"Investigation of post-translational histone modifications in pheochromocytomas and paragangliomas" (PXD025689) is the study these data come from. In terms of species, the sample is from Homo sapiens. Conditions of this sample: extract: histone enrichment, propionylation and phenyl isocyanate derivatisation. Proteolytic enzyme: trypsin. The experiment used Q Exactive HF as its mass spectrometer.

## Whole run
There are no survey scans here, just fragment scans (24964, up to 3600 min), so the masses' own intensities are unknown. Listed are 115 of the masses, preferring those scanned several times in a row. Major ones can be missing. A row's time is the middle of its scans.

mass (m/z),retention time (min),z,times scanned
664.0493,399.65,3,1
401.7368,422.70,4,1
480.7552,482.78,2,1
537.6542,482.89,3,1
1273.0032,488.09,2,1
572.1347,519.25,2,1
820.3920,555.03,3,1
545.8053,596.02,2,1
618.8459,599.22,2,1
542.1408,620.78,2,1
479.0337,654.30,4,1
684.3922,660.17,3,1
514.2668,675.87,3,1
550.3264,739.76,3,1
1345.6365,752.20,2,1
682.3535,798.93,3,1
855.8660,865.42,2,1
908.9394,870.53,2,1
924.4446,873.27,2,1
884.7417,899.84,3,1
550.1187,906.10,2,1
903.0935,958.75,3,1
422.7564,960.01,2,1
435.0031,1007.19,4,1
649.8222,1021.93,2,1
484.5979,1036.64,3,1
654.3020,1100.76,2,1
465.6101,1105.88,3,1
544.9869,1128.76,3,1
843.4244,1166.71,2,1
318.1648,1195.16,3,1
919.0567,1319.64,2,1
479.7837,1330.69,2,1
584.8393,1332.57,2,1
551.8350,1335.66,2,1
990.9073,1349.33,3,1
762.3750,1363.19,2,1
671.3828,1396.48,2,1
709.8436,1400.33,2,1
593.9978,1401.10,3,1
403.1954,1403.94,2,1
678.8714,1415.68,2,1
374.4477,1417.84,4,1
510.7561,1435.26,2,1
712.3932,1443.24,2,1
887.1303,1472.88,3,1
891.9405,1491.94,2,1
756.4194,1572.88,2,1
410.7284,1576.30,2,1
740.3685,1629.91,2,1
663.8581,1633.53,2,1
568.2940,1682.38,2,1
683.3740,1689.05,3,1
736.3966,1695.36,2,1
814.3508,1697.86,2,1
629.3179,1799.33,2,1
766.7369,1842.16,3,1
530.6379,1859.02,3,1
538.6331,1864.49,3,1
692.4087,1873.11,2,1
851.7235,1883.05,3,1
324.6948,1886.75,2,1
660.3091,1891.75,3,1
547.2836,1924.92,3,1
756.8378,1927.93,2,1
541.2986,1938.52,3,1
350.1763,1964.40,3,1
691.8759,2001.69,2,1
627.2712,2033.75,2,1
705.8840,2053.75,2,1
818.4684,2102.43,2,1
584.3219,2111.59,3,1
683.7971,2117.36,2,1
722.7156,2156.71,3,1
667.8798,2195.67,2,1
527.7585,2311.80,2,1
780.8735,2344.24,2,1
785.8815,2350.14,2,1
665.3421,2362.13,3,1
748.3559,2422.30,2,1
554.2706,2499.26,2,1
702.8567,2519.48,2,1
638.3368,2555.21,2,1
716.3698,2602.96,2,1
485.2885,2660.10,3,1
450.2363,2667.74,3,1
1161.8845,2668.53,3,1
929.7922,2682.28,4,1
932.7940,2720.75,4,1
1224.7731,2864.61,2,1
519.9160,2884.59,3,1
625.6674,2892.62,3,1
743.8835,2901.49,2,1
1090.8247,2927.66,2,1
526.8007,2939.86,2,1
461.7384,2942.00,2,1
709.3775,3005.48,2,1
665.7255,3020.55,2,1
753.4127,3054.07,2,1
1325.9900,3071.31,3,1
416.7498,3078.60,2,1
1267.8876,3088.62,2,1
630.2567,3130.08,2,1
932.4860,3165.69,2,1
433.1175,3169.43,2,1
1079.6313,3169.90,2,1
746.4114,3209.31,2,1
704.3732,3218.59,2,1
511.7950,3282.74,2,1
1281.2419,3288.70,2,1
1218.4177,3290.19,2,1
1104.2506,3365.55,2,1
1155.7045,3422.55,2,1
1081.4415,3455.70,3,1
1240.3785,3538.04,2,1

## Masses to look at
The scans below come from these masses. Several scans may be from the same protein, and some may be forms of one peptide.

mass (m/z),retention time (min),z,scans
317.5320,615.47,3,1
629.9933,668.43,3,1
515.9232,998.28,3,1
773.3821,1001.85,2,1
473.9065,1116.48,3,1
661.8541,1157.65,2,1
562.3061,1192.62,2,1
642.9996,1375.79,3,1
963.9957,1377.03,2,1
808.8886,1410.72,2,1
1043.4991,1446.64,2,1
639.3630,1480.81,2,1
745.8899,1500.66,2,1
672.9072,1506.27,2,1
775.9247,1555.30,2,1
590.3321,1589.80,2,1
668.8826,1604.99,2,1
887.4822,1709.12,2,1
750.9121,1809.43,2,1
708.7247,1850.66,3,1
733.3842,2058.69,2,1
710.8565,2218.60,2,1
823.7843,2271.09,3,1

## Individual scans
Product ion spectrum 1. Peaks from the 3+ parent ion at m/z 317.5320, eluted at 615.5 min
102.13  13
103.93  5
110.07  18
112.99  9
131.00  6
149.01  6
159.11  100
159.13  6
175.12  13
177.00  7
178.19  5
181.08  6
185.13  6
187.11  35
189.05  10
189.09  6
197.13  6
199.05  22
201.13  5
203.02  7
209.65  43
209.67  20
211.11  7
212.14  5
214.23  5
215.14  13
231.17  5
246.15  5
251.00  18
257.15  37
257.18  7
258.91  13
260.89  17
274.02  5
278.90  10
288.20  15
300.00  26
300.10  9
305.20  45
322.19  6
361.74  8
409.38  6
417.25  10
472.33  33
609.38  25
Ions assigned:
m/z 175.12: y1 +R
m/z 288.20: y2 +L
m/z 472.33: y3 +K[+56.0262]
m/z 609.38: y4 +H
m/z 305.20: y4++
m/z 361.74: y5++ +I
m/z 417.25: y6-H2O++
m/z 211.11: b2-H2O
m/z 201.13: a2
m/z 110.07: immonium H
Interpretation: VEIHK[+56.0262]LR, fairly high

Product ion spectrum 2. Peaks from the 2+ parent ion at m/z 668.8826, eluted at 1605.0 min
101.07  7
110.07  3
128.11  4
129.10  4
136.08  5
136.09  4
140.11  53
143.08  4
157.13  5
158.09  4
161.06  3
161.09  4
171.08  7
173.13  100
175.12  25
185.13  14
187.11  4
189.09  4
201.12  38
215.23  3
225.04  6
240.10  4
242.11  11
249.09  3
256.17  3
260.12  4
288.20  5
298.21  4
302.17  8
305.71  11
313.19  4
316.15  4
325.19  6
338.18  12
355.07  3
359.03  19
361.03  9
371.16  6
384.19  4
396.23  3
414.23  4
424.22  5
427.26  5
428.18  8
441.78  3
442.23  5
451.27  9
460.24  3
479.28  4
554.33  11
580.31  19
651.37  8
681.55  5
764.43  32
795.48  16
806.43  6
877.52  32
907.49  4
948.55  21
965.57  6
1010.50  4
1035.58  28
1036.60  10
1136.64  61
Ions assigned:
m/z 175.12: y1 +R
m/z 338.18: y2 +Y
m/z 451.27: y3 +L
m/z 580.31: y4 +E
m/z 764.43: y5 +K[+56.0262]
m/z 877.52: y6 +L
m/z 948.55: y7 +A
m/z 1035.58: y8 +S
m/z 1136.64: y9 +T
m/z 201.12: b2 +TV
m/z 302.17: b3 +T
m/z 460.24: b5 +SA
m/z 158.09: y1-NH3
m/z 442.23: b5-H2O
m/z 173.13: a2
m/z 157.13: int. AL-CO
m/z 161.09: int. TS-CO
m/z 171.08: int. TS-H2O
m/z 185.13: int. AL
m/z 189.09: int. TS
m/z 242.11: int. TSA-H2O
m/z 260.12: int. TSA
m/z 298.21: int. LK[+56.0262]
m/z 136.08: immonium Y
Interpretation: TVTSALK[+56.0262]ELYR, fairly high

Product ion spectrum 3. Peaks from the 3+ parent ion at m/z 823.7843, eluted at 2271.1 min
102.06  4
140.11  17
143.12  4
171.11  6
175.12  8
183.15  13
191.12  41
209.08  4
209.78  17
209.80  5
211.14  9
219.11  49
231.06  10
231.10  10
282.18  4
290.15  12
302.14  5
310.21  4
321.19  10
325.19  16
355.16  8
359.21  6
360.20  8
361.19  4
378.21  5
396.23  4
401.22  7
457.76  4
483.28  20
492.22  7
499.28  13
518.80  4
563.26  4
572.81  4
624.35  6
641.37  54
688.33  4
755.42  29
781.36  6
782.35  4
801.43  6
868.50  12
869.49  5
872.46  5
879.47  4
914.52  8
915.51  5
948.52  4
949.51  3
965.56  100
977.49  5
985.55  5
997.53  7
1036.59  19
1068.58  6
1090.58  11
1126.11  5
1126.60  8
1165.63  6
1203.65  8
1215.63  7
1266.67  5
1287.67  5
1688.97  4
Ions assigned:
m/z 755.42: y6
m/z 378.21: y6++
m/z 868.50: y7 +L
m/z 965.56: y8 +P
m/z 483.28: y8++
m/z 1036.59: y9 +A
m/z 518.80: y9++
m/z 948.52: y8-NH3
Interpretation: K[+56.0262]TDPLSLEGYVSSAPLTKPPEK[+56.0262], low

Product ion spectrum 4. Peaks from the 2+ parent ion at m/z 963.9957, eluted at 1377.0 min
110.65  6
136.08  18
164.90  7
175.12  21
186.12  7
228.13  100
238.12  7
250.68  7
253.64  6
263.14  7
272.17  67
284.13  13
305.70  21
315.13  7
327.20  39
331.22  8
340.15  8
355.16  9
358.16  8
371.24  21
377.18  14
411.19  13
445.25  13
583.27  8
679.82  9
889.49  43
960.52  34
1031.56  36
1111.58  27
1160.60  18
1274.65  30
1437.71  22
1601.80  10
Ions assigned:
m/z 175.12: y1 +R
m/z 272.17: y2 +P
m/z 371.24: y3 +V
m/z 889.49: y7
m/z 960.52: y8 +A
m/z 1031.56: y9 +A
m/z 1160.60: y10 +E
m/z 1274.65: y11 +N
m/z 1437.71: y12 +Y
m/z 228.13: b2 +IN
m/z 327.20: b3 +V
m/z 263.14: int. VY
m/z 315.13: int. NEA
m/z 377.18: int. NVY
m/z 136.08: immonium Y
Interpretation: INVYYNEAAGNK[+56.0262]YVPR, fairly high

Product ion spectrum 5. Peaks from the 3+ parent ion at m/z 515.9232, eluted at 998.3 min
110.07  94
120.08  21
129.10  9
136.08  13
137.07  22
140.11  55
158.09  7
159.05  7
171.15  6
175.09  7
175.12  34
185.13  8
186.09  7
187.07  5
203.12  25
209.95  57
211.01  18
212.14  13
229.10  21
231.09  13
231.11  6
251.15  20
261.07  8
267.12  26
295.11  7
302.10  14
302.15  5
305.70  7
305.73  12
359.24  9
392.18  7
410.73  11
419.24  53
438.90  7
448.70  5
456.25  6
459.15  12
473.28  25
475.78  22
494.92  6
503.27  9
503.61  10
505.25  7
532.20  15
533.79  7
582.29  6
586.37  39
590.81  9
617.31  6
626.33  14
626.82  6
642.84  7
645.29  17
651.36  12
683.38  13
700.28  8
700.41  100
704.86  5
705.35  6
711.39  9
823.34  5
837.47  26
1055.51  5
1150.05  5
Ions assigned:
m/z 175.12: y1 +R
m/z 359.24: y2 +K[+56.0262]
m/z 473.28: y3 +N
m/z 586.37: y4 +L
m/z 700.41: y5 +N
m/z 837.47: y6 +H
m/z 419.24: y6++
m/z 475.78: y7++ +L
m/z 590.81: y9++ +DD
m/z 626.33: y10++ +A
m/z 295.11: b2 +M[+15.9949]F
m/z 158.09: y1-NH3
m/z 456.25: y3-NH3
m/z 683.38: y5-NH3
m/z 410.73: y6-NH3++
m/z 582.29: y9-NH3++
m/z 231.11: b2-CH4SO
m/z 302.15: b3-CH4SO
m/z 532.20: b5-CH4SO
m/z 645.29: b6-CH4SO
m/z 267.12: a2
m/z 187.07: int. AD
m/z 251.15: int. LH
m/z 302.10: int. ADD
m/z 110.07: immonium H
m/z 120.08: immonium F
Interpretation: M[+15.9949]FADDLHNLNK[+56.0262]R, fairly high

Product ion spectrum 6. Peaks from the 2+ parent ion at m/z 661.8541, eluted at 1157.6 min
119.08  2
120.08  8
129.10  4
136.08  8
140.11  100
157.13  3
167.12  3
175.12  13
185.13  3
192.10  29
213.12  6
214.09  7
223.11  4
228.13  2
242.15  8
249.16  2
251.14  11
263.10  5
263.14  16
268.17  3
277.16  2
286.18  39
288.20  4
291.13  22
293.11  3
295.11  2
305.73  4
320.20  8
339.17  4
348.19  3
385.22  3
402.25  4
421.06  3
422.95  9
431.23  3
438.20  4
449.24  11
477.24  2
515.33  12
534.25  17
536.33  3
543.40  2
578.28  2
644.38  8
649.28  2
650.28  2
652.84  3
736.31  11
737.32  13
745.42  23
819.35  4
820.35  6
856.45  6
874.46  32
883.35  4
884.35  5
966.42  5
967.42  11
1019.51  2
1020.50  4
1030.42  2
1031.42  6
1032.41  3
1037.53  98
Ions assigned:
m/z 175.12: y1 +R
m/z 288.20: y2 +L
m/z 402.25: y3 +N
m/z 515.33: y4 +L
m/z 644.38: y5 +E
m/z 745.42: y6 +T
m/z 874.46: y7 +E
m/z 1037.53: y8 +Y
m/z 286.18: b2 +TK[+56.0262]
m/z 449.24: b3 +Y
m/z 578.28: b4 +E
m/z 385.22: y3-NH3
m/z 856.45: y7-H2O
m/z 1020.50: y8-NH3
m/z 268.17: b2-H2O
m/z 431.23: b3-H2O
m/z 652.84: prec-H2O++
m/z 228.13: int. LN
m/z 293.11: int. YE
m/z 320.20: int. K[+56.0262]Y-CO
m/z 348.19: int. K[+56.0262]Y
m/z 136.08: immonium Y
Interpretation: TK[+56.0262]YETELNLR, fairly high

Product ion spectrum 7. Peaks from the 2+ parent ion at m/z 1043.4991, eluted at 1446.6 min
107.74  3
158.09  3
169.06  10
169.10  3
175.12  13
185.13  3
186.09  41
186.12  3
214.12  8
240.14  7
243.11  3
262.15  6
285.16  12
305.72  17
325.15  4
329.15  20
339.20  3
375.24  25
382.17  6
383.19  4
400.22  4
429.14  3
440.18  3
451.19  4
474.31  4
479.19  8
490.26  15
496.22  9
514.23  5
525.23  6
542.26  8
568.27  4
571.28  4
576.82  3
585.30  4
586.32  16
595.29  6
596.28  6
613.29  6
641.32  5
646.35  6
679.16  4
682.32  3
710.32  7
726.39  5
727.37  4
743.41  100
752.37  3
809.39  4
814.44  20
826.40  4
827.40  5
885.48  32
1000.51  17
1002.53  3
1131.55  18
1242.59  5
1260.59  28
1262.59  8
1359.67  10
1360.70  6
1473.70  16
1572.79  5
Ions assigned:
m/z 175.12: y1 +R
m/z 262.15: y2 +S
m/z 375.24: y3 +L
m/z 490.26: y4 +D
m/z 646.35: y6 +GV
m/z 743.41: y7 +P
m/z 814.44: y8 +A
m/z 885.48: y9 +A
m/z 1000.51: y10 +D
m/z 1131.55: y11 +M
m/z 1260.59: y12 +E
m/z 1359.67: y13 +V
m/z 1473.70: y14 +N
m/z 1572.79: y15 +V
m/z 186.09: b2 +GQ
m/z 285.16: b3 +V
m/z 514.23: b6 +GGD
m/z 613.29: b7 +V
m/z 826.40: b9 +NV
m/z 1242.59: y12-H2O
m/z 169.06: b2-NH3
m/z 325.15: b4-NH3
m/z 382.17: b5-NH3
m/z 496.22: b6-H2O
m/z 595.29: b7-H2O
m/z 710.32: b8-NH3
m/z 809.39: b9-NH3
m/z 158.09: a2
m/z 585.30: a7
m/z 169.10: int. AP
m/z 186.12: int. VN-CO
m/z 214.12: int. VN
m/z 240.14: int. AAP
m/z 329.15: int. DVN
Interpretation: GQVGGDVNVEMDAAPGVDLSR, high

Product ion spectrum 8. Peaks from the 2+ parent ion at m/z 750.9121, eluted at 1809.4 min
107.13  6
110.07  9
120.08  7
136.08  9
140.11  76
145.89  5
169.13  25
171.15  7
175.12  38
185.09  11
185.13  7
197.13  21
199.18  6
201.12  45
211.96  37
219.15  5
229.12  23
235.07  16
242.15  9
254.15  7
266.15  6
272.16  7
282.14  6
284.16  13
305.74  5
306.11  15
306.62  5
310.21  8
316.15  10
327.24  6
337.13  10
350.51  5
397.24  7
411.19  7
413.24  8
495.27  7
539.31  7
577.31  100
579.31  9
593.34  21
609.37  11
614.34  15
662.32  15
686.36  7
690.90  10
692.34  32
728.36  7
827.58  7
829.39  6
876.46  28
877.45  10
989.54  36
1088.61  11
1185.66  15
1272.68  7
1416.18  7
Ions assigned:
m/z 175.12: y1 +R
m/z 577.31: y5
m/z 692.34: y6 +D
m/z 876.46: y7 +K[+56.0262]
m/z 989.54: y8 +L
m/z 1088.61: y9 +V
m/z 1185.66: y10 +P
m/z 593.34: y10++
m/z 229.12: b2 +DI
m/z 316.15: b3 +S
m/z 201.12: a2
m/z 169.13: int. PV-CO
m/z 185.09: int. SP
m/z 197.13: int. PV
m/z 266.15: int. SPV-H2O
m/z 284.16: int. SPV
m/z 310.21: int. PVL
m/z 397.24: int. ISPV
m/z 413.24: int. LK[+56.0262]D
m/z 120.08: immonium F
Interpretation: DISPVLK[+56.0262]DPASFR, fairly high

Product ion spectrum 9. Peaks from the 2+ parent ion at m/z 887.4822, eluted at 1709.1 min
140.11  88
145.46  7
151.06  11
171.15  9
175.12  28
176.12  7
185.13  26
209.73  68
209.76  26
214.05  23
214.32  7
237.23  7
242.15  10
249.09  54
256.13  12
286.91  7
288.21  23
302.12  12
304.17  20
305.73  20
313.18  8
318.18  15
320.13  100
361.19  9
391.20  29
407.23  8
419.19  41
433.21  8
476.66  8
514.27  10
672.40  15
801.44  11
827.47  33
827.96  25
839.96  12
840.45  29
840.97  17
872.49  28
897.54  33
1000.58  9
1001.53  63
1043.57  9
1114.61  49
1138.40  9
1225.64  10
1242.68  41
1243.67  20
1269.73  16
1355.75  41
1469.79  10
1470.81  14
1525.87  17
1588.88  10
Ions assigned:
m/z 175.12: y1 +R
m/z 288.21: y2 +L
m/z 672.40: y5 +K[+56.0262]AE
m/z 801.44: y6 +E
m/z 872.49: y7 +A
m/z 1001.53: y8 +E
m/z 1114.61: y9 +I
m/z 1242.68: y10 +Q
m/z 1355.75: y11 +L
m/z 1525.87: y13 +AV
m/z 249.09: b2 +TM[+15.9949]
m/z 320.13: b3 +A
m/z 419.19: b4 +V
m/z 1225.64: y10-NH3
m/z 827.96: y14-H2O++
m/z 256.13: b3-CH4SO
m/z 302.12: b3-H2O
m/z 514.27: b5-H2O
m/z 391.20: a4
m/z 242.15: int. LQ
Interpretation: TM[+15.9949]AVLQIEAEK[+56.0262]AELR, fairly high

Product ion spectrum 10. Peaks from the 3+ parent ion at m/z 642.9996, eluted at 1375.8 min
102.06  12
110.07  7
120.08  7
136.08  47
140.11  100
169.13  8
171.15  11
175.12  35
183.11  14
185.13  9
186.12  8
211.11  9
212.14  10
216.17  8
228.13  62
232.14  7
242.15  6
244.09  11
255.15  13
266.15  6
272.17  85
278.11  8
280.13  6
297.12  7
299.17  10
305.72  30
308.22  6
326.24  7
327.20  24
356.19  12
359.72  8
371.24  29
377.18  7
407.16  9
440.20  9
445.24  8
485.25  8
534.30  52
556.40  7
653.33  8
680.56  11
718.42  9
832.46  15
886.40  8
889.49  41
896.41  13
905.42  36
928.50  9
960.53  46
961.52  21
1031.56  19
Same neutral mass as scan 4, in a different charge state. The peaks in common include that scan's b2, b3, y1, y2, y3, y7, y8 and y9.
Ions assigned:
m/z 175.12: y1 +R
m/z 272.17: y2 +P
m/z 371.24: y3 +V
m/z 186.12: y3++
m/z 534.30: y4 +Y
m/z 718.42: y5 +K[+56.0262]
m/z 359.72: y5++
m/z 832.46: y6 +N
m/z 889.49: y7 +G
m/z 445.24: y7++
m/z 960.53: y8 +A
m/z 1031.56: y9 +A
m/z 228.13: b2 +IN
m/z 327.20: b3 +V
m/z 653.33: b5 +YY
m/z 896.41: b7 +NE
m/z 255.15: y2-NH3
m/z 211.11: b2-NH3
m/z 244.09: int. NE
m/z 278.11: int. YN
m/z 299.17: int. NK[+56.0262]
m/z 356.19: int. GNK[+56.0262]
m/z 377.18: int. NVY
m/z 407.16: int. YNE
m/z 102.06: immonium E
m/z 136.08: immonium Y
Interpretation: INVYYNEAAGNK[+56.0262]YVPR, fairly high

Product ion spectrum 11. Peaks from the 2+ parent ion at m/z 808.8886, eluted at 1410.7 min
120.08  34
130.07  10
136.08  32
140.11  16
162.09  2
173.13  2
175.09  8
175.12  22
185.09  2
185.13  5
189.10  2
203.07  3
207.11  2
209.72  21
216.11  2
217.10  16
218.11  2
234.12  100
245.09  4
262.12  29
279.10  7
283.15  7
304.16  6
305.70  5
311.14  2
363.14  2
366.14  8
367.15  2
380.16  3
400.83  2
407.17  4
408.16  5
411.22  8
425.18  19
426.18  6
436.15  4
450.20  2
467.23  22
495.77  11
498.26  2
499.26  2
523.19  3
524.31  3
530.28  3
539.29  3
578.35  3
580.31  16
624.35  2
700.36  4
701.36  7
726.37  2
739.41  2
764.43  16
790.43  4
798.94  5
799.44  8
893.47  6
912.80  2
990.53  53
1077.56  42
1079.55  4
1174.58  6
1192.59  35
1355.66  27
Ions assigned:
m/z 175.12: y1 +R
m/z 304.16: y2 +E
m/z 467.23: y3 +Y
m/z 580.31: y4 +I
m/z 764.43: y5 +K[+56.0262]
m/z 893.47: y6 +E
m/z 990.53: y7 +P
m/z 495.77: y7++
m/z 1077.56: y8 +S
m/z 539.29: y8++
m/z 1192.59: y9 +D
m/z 1355.66: y10 +Y
m/z 262.12: b2 +NF
m/z 425.18: b3 +Y
m/z 450.20: y3-NH3
m/z 530.28: y8-H2O++
m/z 1174.58: y9-H2O
m/z 245.09: b2-NH3
m/z 407.17: b3-H2O
m/z 408.16: b3-NH3
m/z 523.19: b4-NH3
m/z 234.12: a2
m/z 185.09: int. SP
m/z 203.07: int. DS
m/z 279.10: int. YD
m/z 283.15: int. FY-CO
m/z 311.14: int. FY
m/z 411.22: int. PEK[+56.0262]
m/z 498.26: int. SPEK[+56.0262]
m/z 524.31: int. PEK[+56.0262]I
m/z 120.08: immonium F
m/z 136.08: immonium Y
Interpretation: NFYDSPEK[+56.0262]IYER, fairly high

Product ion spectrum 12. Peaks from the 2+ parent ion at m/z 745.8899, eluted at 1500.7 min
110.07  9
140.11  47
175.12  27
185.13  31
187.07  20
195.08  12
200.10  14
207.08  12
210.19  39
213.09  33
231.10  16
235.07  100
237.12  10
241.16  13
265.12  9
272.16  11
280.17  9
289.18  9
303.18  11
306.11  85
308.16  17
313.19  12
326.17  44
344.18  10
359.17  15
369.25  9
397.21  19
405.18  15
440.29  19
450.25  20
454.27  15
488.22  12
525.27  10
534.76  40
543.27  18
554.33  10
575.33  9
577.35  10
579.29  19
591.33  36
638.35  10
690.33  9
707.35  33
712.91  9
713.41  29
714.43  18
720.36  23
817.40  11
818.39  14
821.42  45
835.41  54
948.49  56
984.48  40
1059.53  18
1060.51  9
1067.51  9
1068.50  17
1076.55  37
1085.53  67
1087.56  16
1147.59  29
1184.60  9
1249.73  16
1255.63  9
Ions assigned:
m/z 175.12: y1 +R
m/z 303.18: y2 +Q
m/z 450.25: y3 +F
m/z 579.29: y4 +E
m/z 707.35: y5 +Q
m/z 835.41: y6 +Q
m/z 948.49: y7 +L
m/z 1076.55: y8 +Q
m/z 1147.59: y9 +A
m/z 231.10: b2 +ET
m/z 344.18: b3 +L
m/z 543.27: b5 +AQ
m/z 690.33: y5-NH3
m/z 817.40: y6-H2O
m/z 818.39: y6-NH3
m/z 1059.53: y8-NH3
m/z 213.09: b2-H2O
m/z 326.17: b3-H2O
m/z 397.21: b4-H2O
m/z 525.27: b5-H2O
m/z 638.35: b6-H2O
m/z 313.19: int. LAQ
m/z 405.18: int. QEF
Interpretation: ETLAQLQQEFQR, high

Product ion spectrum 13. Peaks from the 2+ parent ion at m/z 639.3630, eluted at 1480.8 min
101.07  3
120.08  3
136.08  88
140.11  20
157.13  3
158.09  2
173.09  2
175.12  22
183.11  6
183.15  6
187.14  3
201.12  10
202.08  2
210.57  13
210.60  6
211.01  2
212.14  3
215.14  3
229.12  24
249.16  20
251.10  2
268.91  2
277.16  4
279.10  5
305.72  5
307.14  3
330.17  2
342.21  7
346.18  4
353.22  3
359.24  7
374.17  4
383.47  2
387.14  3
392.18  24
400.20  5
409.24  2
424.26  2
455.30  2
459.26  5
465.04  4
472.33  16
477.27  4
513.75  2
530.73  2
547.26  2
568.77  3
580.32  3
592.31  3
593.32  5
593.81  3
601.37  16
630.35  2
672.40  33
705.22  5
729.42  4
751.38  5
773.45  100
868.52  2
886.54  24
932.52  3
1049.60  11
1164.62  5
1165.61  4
Ions assigned:
m/z 175.12: y1 +R
m/z 359.24: y2 +K[+56.0262]
m/z 472.33: y3 +I
m/z 601.37: y4 +E
m/z 672.40: y5 +A
m/z 773.45: y6 +T
m/z 886.54: y7 +I
m/z 1049.60: y8 +Y
m/z 1164.62: y9 +D
m/z 229.12: b2 +LD
m/z 392.18: b3 +Y
m/z 158.09: y1-NH3
m/z 342.21: y2-NH3
m/z 455.30: y3-NH3
m/z 868.52: y7-H2O
m/z 374.17: b3-H2O
m/z 201.12: a2
m/z 630.35: prec-H2O++
m/z 173.09: int. TA
m/z 187.14: int. IT-CO
m/z 215.14: int. IT
m/z 249.16: int. YI-CO
m/z 251.10: int. DY-CO
m/z 277.16: int. YI
m/z 279.10: int. DY
m/z 136.08: immonium Y
Interpretation: LDYITAEIK[+56.0262]R, fairly high

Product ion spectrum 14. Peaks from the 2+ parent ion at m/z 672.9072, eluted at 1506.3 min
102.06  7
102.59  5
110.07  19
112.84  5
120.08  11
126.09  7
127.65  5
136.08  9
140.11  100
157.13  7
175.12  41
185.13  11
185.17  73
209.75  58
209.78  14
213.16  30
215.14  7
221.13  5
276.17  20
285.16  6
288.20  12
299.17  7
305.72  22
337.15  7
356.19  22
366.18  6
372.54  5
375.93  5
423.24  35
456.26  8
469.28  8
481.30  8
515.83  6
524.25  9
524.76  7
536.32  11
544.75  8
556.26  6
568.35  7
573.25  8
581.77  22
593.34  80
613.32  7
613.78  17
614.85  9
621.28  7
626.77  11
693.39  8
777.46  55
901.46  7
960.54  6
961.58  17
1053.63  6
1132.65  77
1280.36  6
Ions assigned:
m/z 175.12: y1 +R
m/z 276.17: y2 +T
m/z 423.24: y3 +F
m/z 536.32: y4 +I
m/z 593.34: y5 +G
m/z 777.46: y6 +K[+56.0262]
m/z 961.58: y7 +K[+56.0262]
m/z 481.30: y7++
m/z 1132.65: y9 +GN
m/z 213.16: b2 +VL
m/z 568.35: b5 +GNK[+56.0262]
m/z 614.85: y10-NH3++
m/z 185.17: a2
m/z 285.16: int. LGN
m/z 299.17: int. NK[+56.0262]
m/z 356.19: int. GNK[+56.0262]
m/z 469.28: int. LGNK[+56.0262]
m/z 120.08: immonium F
Interpretation: VLGNK[+56.0262]K[+56.0262]GIFTR, fairly high

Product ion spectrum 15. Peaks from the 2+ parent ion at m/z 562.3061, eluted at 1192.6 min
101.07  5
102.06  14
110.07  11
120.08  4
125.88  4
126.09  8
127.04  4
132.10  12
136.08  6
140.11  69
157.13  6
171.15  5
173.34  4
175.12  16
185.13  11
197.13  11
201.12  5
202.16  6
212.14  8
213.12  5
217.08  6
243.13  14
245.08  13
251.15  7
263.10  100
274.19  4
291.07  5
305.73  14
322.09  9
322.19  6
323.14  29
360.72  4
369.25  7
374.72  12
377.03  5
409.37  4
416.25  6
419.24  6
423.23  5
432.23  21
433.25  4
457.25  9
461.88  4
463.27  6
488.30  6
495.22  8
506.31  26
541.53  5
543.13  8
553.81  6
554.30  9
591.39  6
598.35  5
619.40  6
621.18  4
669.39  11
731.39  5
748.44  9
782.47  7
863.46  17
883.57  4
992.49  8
Ions assigned:
m/z 132.10: y1 +L
m/z 369.25: b2 +K[+56.0262]K[+56.0262]
m/z 506.31: b3 +H
m/z 619.40: b4 +L
m/z 748.44: b5 +E
m/z 374.72: b5++
m/z 863.46: b6 +D
m/z 432.23: b6++
m/z 992.49: b7 +E
m/z 243.13: y2-H2O
m/z 488.30: b3-H2O
m/z 423.23: b6-H2O++
m/z 157.13: a1
m/z 495.22: int. HLED
m/z 102.06: immonium E
m/z 110.07: immonium H
Interpretation: K[+56.0262]K[+56.0262]HLEDEL, low; [+56.0262]-KK[+56.0262]HLEDEL, very low

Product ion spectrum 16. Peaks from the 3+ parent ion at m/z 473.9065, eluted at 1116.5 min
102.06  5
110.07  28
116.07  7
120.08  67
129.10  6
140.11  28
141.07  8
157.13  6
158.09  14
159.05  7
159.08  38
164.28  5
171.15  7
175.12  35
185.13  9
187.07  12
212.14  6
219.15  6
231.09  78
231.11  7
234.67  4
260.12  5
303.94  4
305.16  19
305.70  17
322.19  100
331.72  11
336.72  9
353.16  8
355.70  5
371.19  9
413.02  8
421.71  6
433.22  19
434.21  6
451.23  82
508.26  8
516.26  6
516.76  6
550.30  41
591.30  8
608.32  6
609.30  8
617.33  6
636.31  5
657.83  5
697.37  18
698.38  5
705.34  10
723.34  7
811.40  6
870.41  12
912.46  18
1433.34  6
Ions assigned:
m/z 175.12: y1 +R
m/z 322.19: y2 +F
m/z 451.23: y3 +E
m/z 550.30: y4 +V
m/z 697.37: y5 +F
m/z 811.40: y6 +N
m/z 912.46: y7 +T
m/z 617.33: y9++ +K[+56.0262]H
m/z 187.07: b2 +DA
m/z 371.19: b3 +K[+56.0262]
m/z 508.26: b4 +H
m/z 609.30: b5 +T
m/z 723.34: b6 +N
m/z 870.41: b7 +F
m/z 158.09: y1-NH3
m/z 305.16: y2-NH3
m/z 433.22: y3-H2O
m/z 516.26: y8-H2O++
m/z 608.32: y9-H2O++
m/z 591.30: b5-H2O
m/z 705.34: b6-H2O
m/z 159.08: a2
m/z 102.06: immonium E
m/z 110.07: immonium H
m/z 120.08: immonium F
m/z 516.76: y8-H2O++ iso1
Interpretation: DAK[+56.0262]HTNFVEFR, fairly high

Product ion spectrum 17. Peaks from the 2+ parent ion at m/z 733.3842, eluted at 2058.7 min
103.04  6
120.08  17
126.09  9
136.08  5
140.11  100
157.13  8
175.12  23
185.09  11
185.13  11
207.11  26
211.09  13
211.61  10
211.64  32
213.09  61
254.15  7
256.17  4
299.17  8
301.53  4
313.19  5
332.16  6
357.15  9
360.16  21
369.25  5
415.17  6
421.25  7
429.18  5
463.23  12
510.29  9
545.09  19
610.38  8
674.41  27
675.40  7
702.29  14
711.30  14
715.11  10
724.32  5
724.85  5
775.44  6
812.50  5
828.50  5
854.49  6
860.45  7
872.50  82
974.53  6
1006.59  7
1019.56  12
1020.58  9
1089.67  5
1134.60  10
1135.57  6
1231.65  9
Ions assigned:
m/z 175.12: y1 +R
m/z 421.25: y3 +VF
m/z 674.41: y6 +PGV
m/z 775.44: y7 +T
m/z 872.50: y8 +P
m/z 1019.56: y9 +F
m/z 510.29: y9++
m/z 1134.60: y10 +D
m/z 1231.65: y11 +P
m/z 332.16: b3 +SFP
m/z 854.49: y8-H2O
m/z 429.18: b4-H2O
m/z 207.11: a2
m/z 724.85: prec-NH3++
m/z 254.15: int. PGV
m/z 256.17: int. GVV
m/z 360.16: int. FPD
m/z 120.08: immonium F
Interpretation: SFPDFPTPGVVFR, high

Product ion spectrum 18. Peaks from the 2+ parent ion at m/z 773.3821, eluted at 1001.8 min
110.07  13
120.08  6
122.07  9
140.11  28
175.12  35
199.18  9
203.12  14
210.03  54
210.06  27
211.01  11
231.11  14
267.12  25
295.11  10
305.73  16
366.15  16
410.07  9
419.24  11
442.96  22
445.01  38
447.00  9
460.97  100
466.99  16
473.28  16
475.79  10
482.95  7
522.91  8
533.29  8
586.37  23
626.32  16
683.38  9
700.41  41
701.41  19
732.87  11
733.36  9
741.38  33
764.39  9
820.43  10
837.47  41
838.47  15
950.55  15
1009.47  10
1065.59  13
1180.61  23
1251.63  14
The same neutral mass as scan 5, at another charge, but 4 min later. Shared peaks include scan 5's y1, y3, y4, y5, y6, y6++, y7++ and y10++.
Ions assigned:
m/z 175.12: y1 +R
m/z 473.28: y3 +NK[+56.0262]
m/z 586.37: y4 +L
m/z 700.41: y5 +N
m/z 837.47: y6 +H
m/z 419.24: y6++
m/z 950.55: y7 +L
m/z 475.79: y7++
m/z 1065.59: y8 +D
m/z 533.29: y8++
m/z 1180.61: y9 +D
m/z 1251.63: y10 +A
m/z 626.32: y10++
m/z 295.11: b2 +M[+15.9949]F
m/z 366.15: b3 +A
m/z 683.38: y5-NH3
m/z 820.43: y6-NH3
m/z 231.11: b2-CH4SO
m/z 1009.47: b9-CH4SO
m/z 267.12: a2
m/z 741.38: prec-CH4SO++
m/z 110.07: immonium H
m/z 120.08: immonium F
Interpretation: M[+15.9949]FADDLHNLNK[+56.0262]R, fairly high

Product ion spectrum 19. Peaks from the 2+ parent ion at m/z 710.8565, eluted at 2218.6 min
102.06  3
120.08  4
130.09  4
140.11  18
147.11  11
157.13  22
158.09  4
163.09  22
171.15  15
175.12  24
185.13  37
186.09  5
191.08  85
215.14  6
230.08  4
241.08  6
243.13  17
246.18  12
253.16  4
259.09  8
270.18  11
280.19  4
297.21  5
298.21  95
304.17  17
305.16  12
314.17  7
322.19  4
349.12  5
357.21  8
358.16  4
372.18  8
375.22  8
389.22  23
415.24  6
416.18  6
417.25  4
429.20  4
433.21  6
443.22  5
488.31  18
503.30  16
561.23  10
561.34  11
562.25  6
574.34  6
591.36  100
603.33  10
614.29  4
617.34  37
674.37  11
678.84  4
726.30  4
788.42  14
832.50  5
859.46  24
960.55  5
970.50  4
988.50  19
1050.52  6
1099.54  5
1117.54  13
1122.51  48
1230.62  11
Ions assigned: -
Interpretation: not identified

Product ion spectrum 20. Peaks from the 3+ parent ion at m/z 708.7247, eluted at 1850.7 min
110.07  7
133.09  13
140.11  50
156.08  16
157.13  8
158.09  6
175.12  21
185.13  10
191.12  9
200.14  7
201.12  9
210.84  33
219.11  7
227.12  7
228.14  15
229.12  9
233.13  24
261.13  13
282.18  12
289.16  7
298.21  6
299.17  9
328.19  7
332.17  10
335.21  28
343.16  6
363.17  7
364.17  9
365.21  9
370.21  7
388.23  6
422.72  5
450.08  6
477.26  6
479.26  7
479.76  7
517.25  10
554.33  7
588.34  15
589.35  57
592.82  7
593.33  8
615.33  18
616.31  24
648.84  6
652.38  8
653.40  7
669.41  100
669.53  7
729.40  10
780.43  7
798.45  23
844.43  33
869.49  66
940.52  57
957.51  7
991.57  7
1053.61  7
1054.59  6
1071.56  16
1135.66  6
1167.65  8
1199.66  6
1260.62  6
Ions assigned:
m/z 175.12: y1 +R
m/z 289.16: y2 +N
m/z 388.23: y3 +V
m/z 669.41: y5 +PK[+56.0262]
m/z 335.21: y5++
m/z 798.45: y6 +E
m/z 869.49: y7 +A
m/z 940.52: y8 +A
m/z 1053.61: y9 +L
m/z 1167.65: y10 +N
m/z 261.13: b2 +M[+15.9949]I
m/z 332.17: b3 +A
m/z 517.25: b5 +GQ
m/z 616.31: b6 +V
m/z 729.40: b7 +L
m/z 844.43: b8 +D
m/z 957.51: b9 +I
m/z 1071.56: b10 +N
m/z 158.09: y1-NH3
m/z 652.38: y5-NH3
m/z 780.43: b8-CH4SO
m/z 233.13: a2
m/z 157.13: int. IA-CO
m/z 185.13: int. IA
m/z 200.14: int. QV-CO
m/z 201.12: int. LD-CO
m/z 228.14: int. QV
m/z 229.12: int. LD
m/z 282.18: int. PK[+56.0262]
m/z 299.17: int. NLA
m/z 343.16: int. DIN
m/z 370.21: int. IAGQ
Interpretation: M[+15.9949]IAGQVLDINLAAEPK[+56.0262]VNR, fairly high

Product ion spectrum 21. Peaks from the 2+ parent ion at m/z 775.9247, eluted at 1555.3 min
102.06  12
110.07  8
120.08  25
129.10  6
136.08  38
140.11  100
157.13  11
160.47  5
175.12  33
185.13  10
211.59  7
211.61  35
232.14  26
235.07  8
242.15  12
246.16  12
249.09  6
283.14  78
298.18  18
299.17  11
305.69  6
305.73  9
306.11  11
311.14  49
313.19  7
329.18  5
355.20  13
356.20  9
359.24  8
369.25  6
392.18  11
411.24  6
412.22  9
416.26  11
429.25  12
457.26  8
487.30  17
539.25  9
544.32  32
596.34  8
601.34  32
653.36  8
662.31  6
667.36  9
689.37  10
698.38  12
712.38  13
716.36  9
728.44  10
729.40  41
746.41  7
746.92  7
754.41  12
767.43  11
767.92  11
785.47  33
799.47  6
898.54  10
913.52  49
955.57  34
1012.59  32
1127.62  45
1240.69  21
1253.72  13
Ions assigned:
m/z 175.12: y1 +R
m/z 232.14: y2 +G
m/z 416.26: y3 +K[+56.0262]
m/z 487.30: y4 +A
m/z 601.34: y5 +N
m/z 729.40: y6 +Q
m/z 913.52: y7 +K[+56.0262]
m/z 457.26: y7++
m/z 1012.59: y8 +V
m/z 1127.62: y9 +D
m/z 1240.69: y10 +L
m/z 311.14: b2 +FY
m/z 539.25: b4 +LD
m/z 712.38: y6-NH3
m/z 283.14: a2
m/z 242.15: int. K[+56.0262]G
m/z 392.18: int. YLD
m/z 120.08: immonium F
m/z 136.08: immonium Y
Interpretation: FYLDVK[+56.0262]QNAK[+56.0262]GR, fairly high

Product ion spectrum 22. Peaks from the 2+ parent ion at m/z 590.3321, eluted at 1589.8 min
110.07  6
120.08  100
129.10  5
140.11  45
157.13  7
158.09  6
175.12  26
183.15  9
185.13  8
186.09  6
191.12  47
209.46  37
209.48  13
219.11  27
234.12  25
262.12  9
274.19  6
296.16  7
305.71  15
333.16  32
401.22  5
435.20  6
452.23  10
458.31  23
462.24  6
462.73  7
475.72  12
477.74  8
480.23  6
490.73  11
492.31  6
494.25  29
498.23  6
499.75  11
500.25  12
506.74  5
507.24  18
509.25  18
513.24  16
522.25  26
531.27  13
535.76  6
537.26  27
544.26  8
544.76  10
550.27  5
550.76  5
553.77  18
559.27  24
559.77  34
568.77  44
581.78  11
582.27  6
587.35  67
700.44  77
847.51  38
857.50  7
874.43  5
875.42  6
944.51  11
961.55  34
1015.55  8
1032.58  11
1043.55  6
Ions assigned:
m/z 175.12: y1 +R
m/z 274.19: y2 +V
m/z 458.31: y3 +K[+56.0262]
m/z 587.35: y4 +E
m/z 700.44: y5 +I
m/z 847.51: y6 +F
m/z 961.55: y7 +N
m/z 1032.58: y8 +A
m/z 219.11: b2 +FA
m/z 333.16: b3 +N
m/z 480.23: b4 +F
m/z 158.09: y1-NH3
m/z 944.51: y7-NH3
m/z 1015.55: y8-NH3
m/z 191.12: a2
m/z 452.23: a4
m/z 186.09: int. AN
m/z 234.12: int. NF-CO
m/z 262.12: int. NF
m/z 120.08: immonium F
Interpretation: FANFIEK[+56.0262]VR, fairly high

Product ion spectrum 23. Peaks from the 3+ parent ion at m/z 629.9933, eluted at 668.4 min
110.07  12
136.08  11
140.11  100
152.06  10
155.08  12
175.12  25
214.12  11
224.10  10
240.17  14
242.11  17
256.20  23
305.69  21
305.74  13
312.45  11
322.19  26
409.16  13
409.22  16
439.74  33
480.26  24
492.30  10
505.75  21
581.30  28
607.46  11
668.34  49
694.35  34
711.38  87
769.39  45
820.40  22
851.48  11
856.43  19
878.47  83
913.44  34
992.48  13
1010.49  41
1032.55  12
Ions assigned:
m/z 175.12: y1 +R
m/z 322.19: y2 +F
m/z 409.22: y3 +S
m/z 480.26: y4 +A
m/z 581.30: y5 +T
m/z 668.34: y6 +S
m/z 769.39: y7 +T
m/z 856.43: y8 +S
m/z 913.44: y9 +G
m/z 1010.49: y10 +P
m/z 505.75: y10++
m/z 492.30: b4
m/z 694.35: b6 +SD
m/z 878.47: b7 +K[+56.0262]
m/z 439.74: b7++
m/z 1032.55: b9 +PG
m/z 992.48: y10-H2O
m/z 256.20: a2
m/z 155.08: int. PG
m/z 224.10: int. PGS-H2O
m/z 242.11: int. PGS
m/z 110.07: immonium H
Interpretation: K[+56.0262]VAHSDK[+56.0262]PGSTSTASFR, low; [+56.0262]-KVAHSDK[+56.0262]PGSTSTASFR, low

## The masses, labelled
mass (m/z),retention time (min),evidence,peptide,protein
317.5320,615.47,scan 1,VEIHK[+56.0262]LR,TAX1BP3
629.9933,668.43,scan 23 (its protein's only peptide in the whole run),K[+56.0262]VAHSDK[+56.0262]PGSTSTASFR (site uncertain),VAPA (rests on one peptide)
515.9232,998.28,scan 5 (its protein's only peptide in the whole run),M[+15.9949]FADDLHNLNK[+56.0262]R,MRPL51 (rests on one peptide)
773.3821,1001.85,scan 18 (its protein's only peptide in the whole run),M[+15.9949]FADDLHNLNK[+56.0262]R,MRPL51 (rests on one peptide)
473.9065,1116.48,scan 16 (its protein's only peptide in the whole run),DAK[+56.0262]HTNFVEFR,AP2S1 (rests on one peptide)
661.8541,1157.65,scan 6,TK[+56.0262]YETELNLR,"KRT14 (or a close relative), a contaminant"
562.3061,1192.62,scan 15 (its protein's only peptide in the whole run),K[+56.0262]K[+56.0262]HLEDEL (site uncertain),TXNDC12 (rests on one peptide)
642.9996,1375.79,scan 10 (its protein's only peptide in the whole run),INVYYNEAAGNK[+56.0262]YVPR,TUBB2A (rests on one peptide)
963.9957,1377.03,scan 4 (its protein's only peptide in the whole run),INVYYNEAAGNK[+56.0262]YVPR,TUBB2A (rests on one peptide)
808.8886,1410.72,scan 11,NFYDSPEK[+56.0262]IYER,NDUFB5
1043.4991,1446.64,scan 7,GQVGGDVNVEMDAAPGVDLSR,"KRT14 (or a close relative), a contaminant"
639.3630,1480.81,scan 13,LDYITAEIK[+56.0262]R,PFDN6
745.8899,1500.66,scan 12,ETLAQLQQEFQR,PFDN6
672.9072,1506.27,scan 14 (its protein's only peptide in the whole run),VLGNK[+56.0262]K[+56.0262]GIFTR,GUSB (rests on one peptide)
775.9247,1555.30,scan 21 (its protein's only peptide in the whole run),FYLDVK[+56.0262]QNAK[+56.0262]GR,PURB (or a close relative) (rests on one peptide)
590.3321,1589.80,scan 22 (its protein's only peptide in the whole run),FANFIEK[+56.0262]VR,PRPH (rests on one peptide)
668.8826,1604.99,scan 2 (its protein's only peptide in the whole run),TVTSALK[+56.0262]ELYR,EHD2 (rests on one peptide)
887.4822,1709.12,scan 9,TM[+15.9949]AVLQIEAEK[+56.0262]AELR,NDUFB5
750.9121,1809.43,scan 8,DISPVLK[+56.0262]DPASFR,APRT
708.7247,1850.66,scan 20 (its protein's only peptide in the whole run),M[+15.9949]IAGQVLDINLAAEPK[+56.0262]VNR,HNRNPC (rests on one peptide)
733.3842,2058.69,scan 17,SFPDFPTPGVVFR,APRT
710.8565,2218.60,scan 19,unknown,-
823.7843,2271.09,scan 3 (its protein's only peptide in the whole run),K[+56.0262]TDPLSLEGYVSSAPLTKPPEK[+56.0262] (only a guess),"MCF2L, if the peptide is right (rests on one peptide)"

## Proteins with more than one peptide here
- Scans 6 and 7: 2 peptides of Keratin, type I cytoskeletal 14 (KRT14, P02533), a common contaminant. These scans cover residues 202-211 and 262-282 of its 472 residues.
- Scans 8 and 17: 2 peptides of Adenine phosphoribosyltransferase (APRT, P07741). These scans cover residues 15-40 of its 180 residues.
- Scans 9 and 11: 2 peptides of NADH dehydrogenase [ubiquinone] 1 beta subcomplex subunit 5, mitochondrial (NDUFB5, O43674). These scans cover residues 124-150 of its 189 residues.
- Scans 12 and 13: 2 peptides of Prefoldin subunit 6 (PFDN6, O15212). These scans cover residues 80-89 and 106-117 of its 129 residues.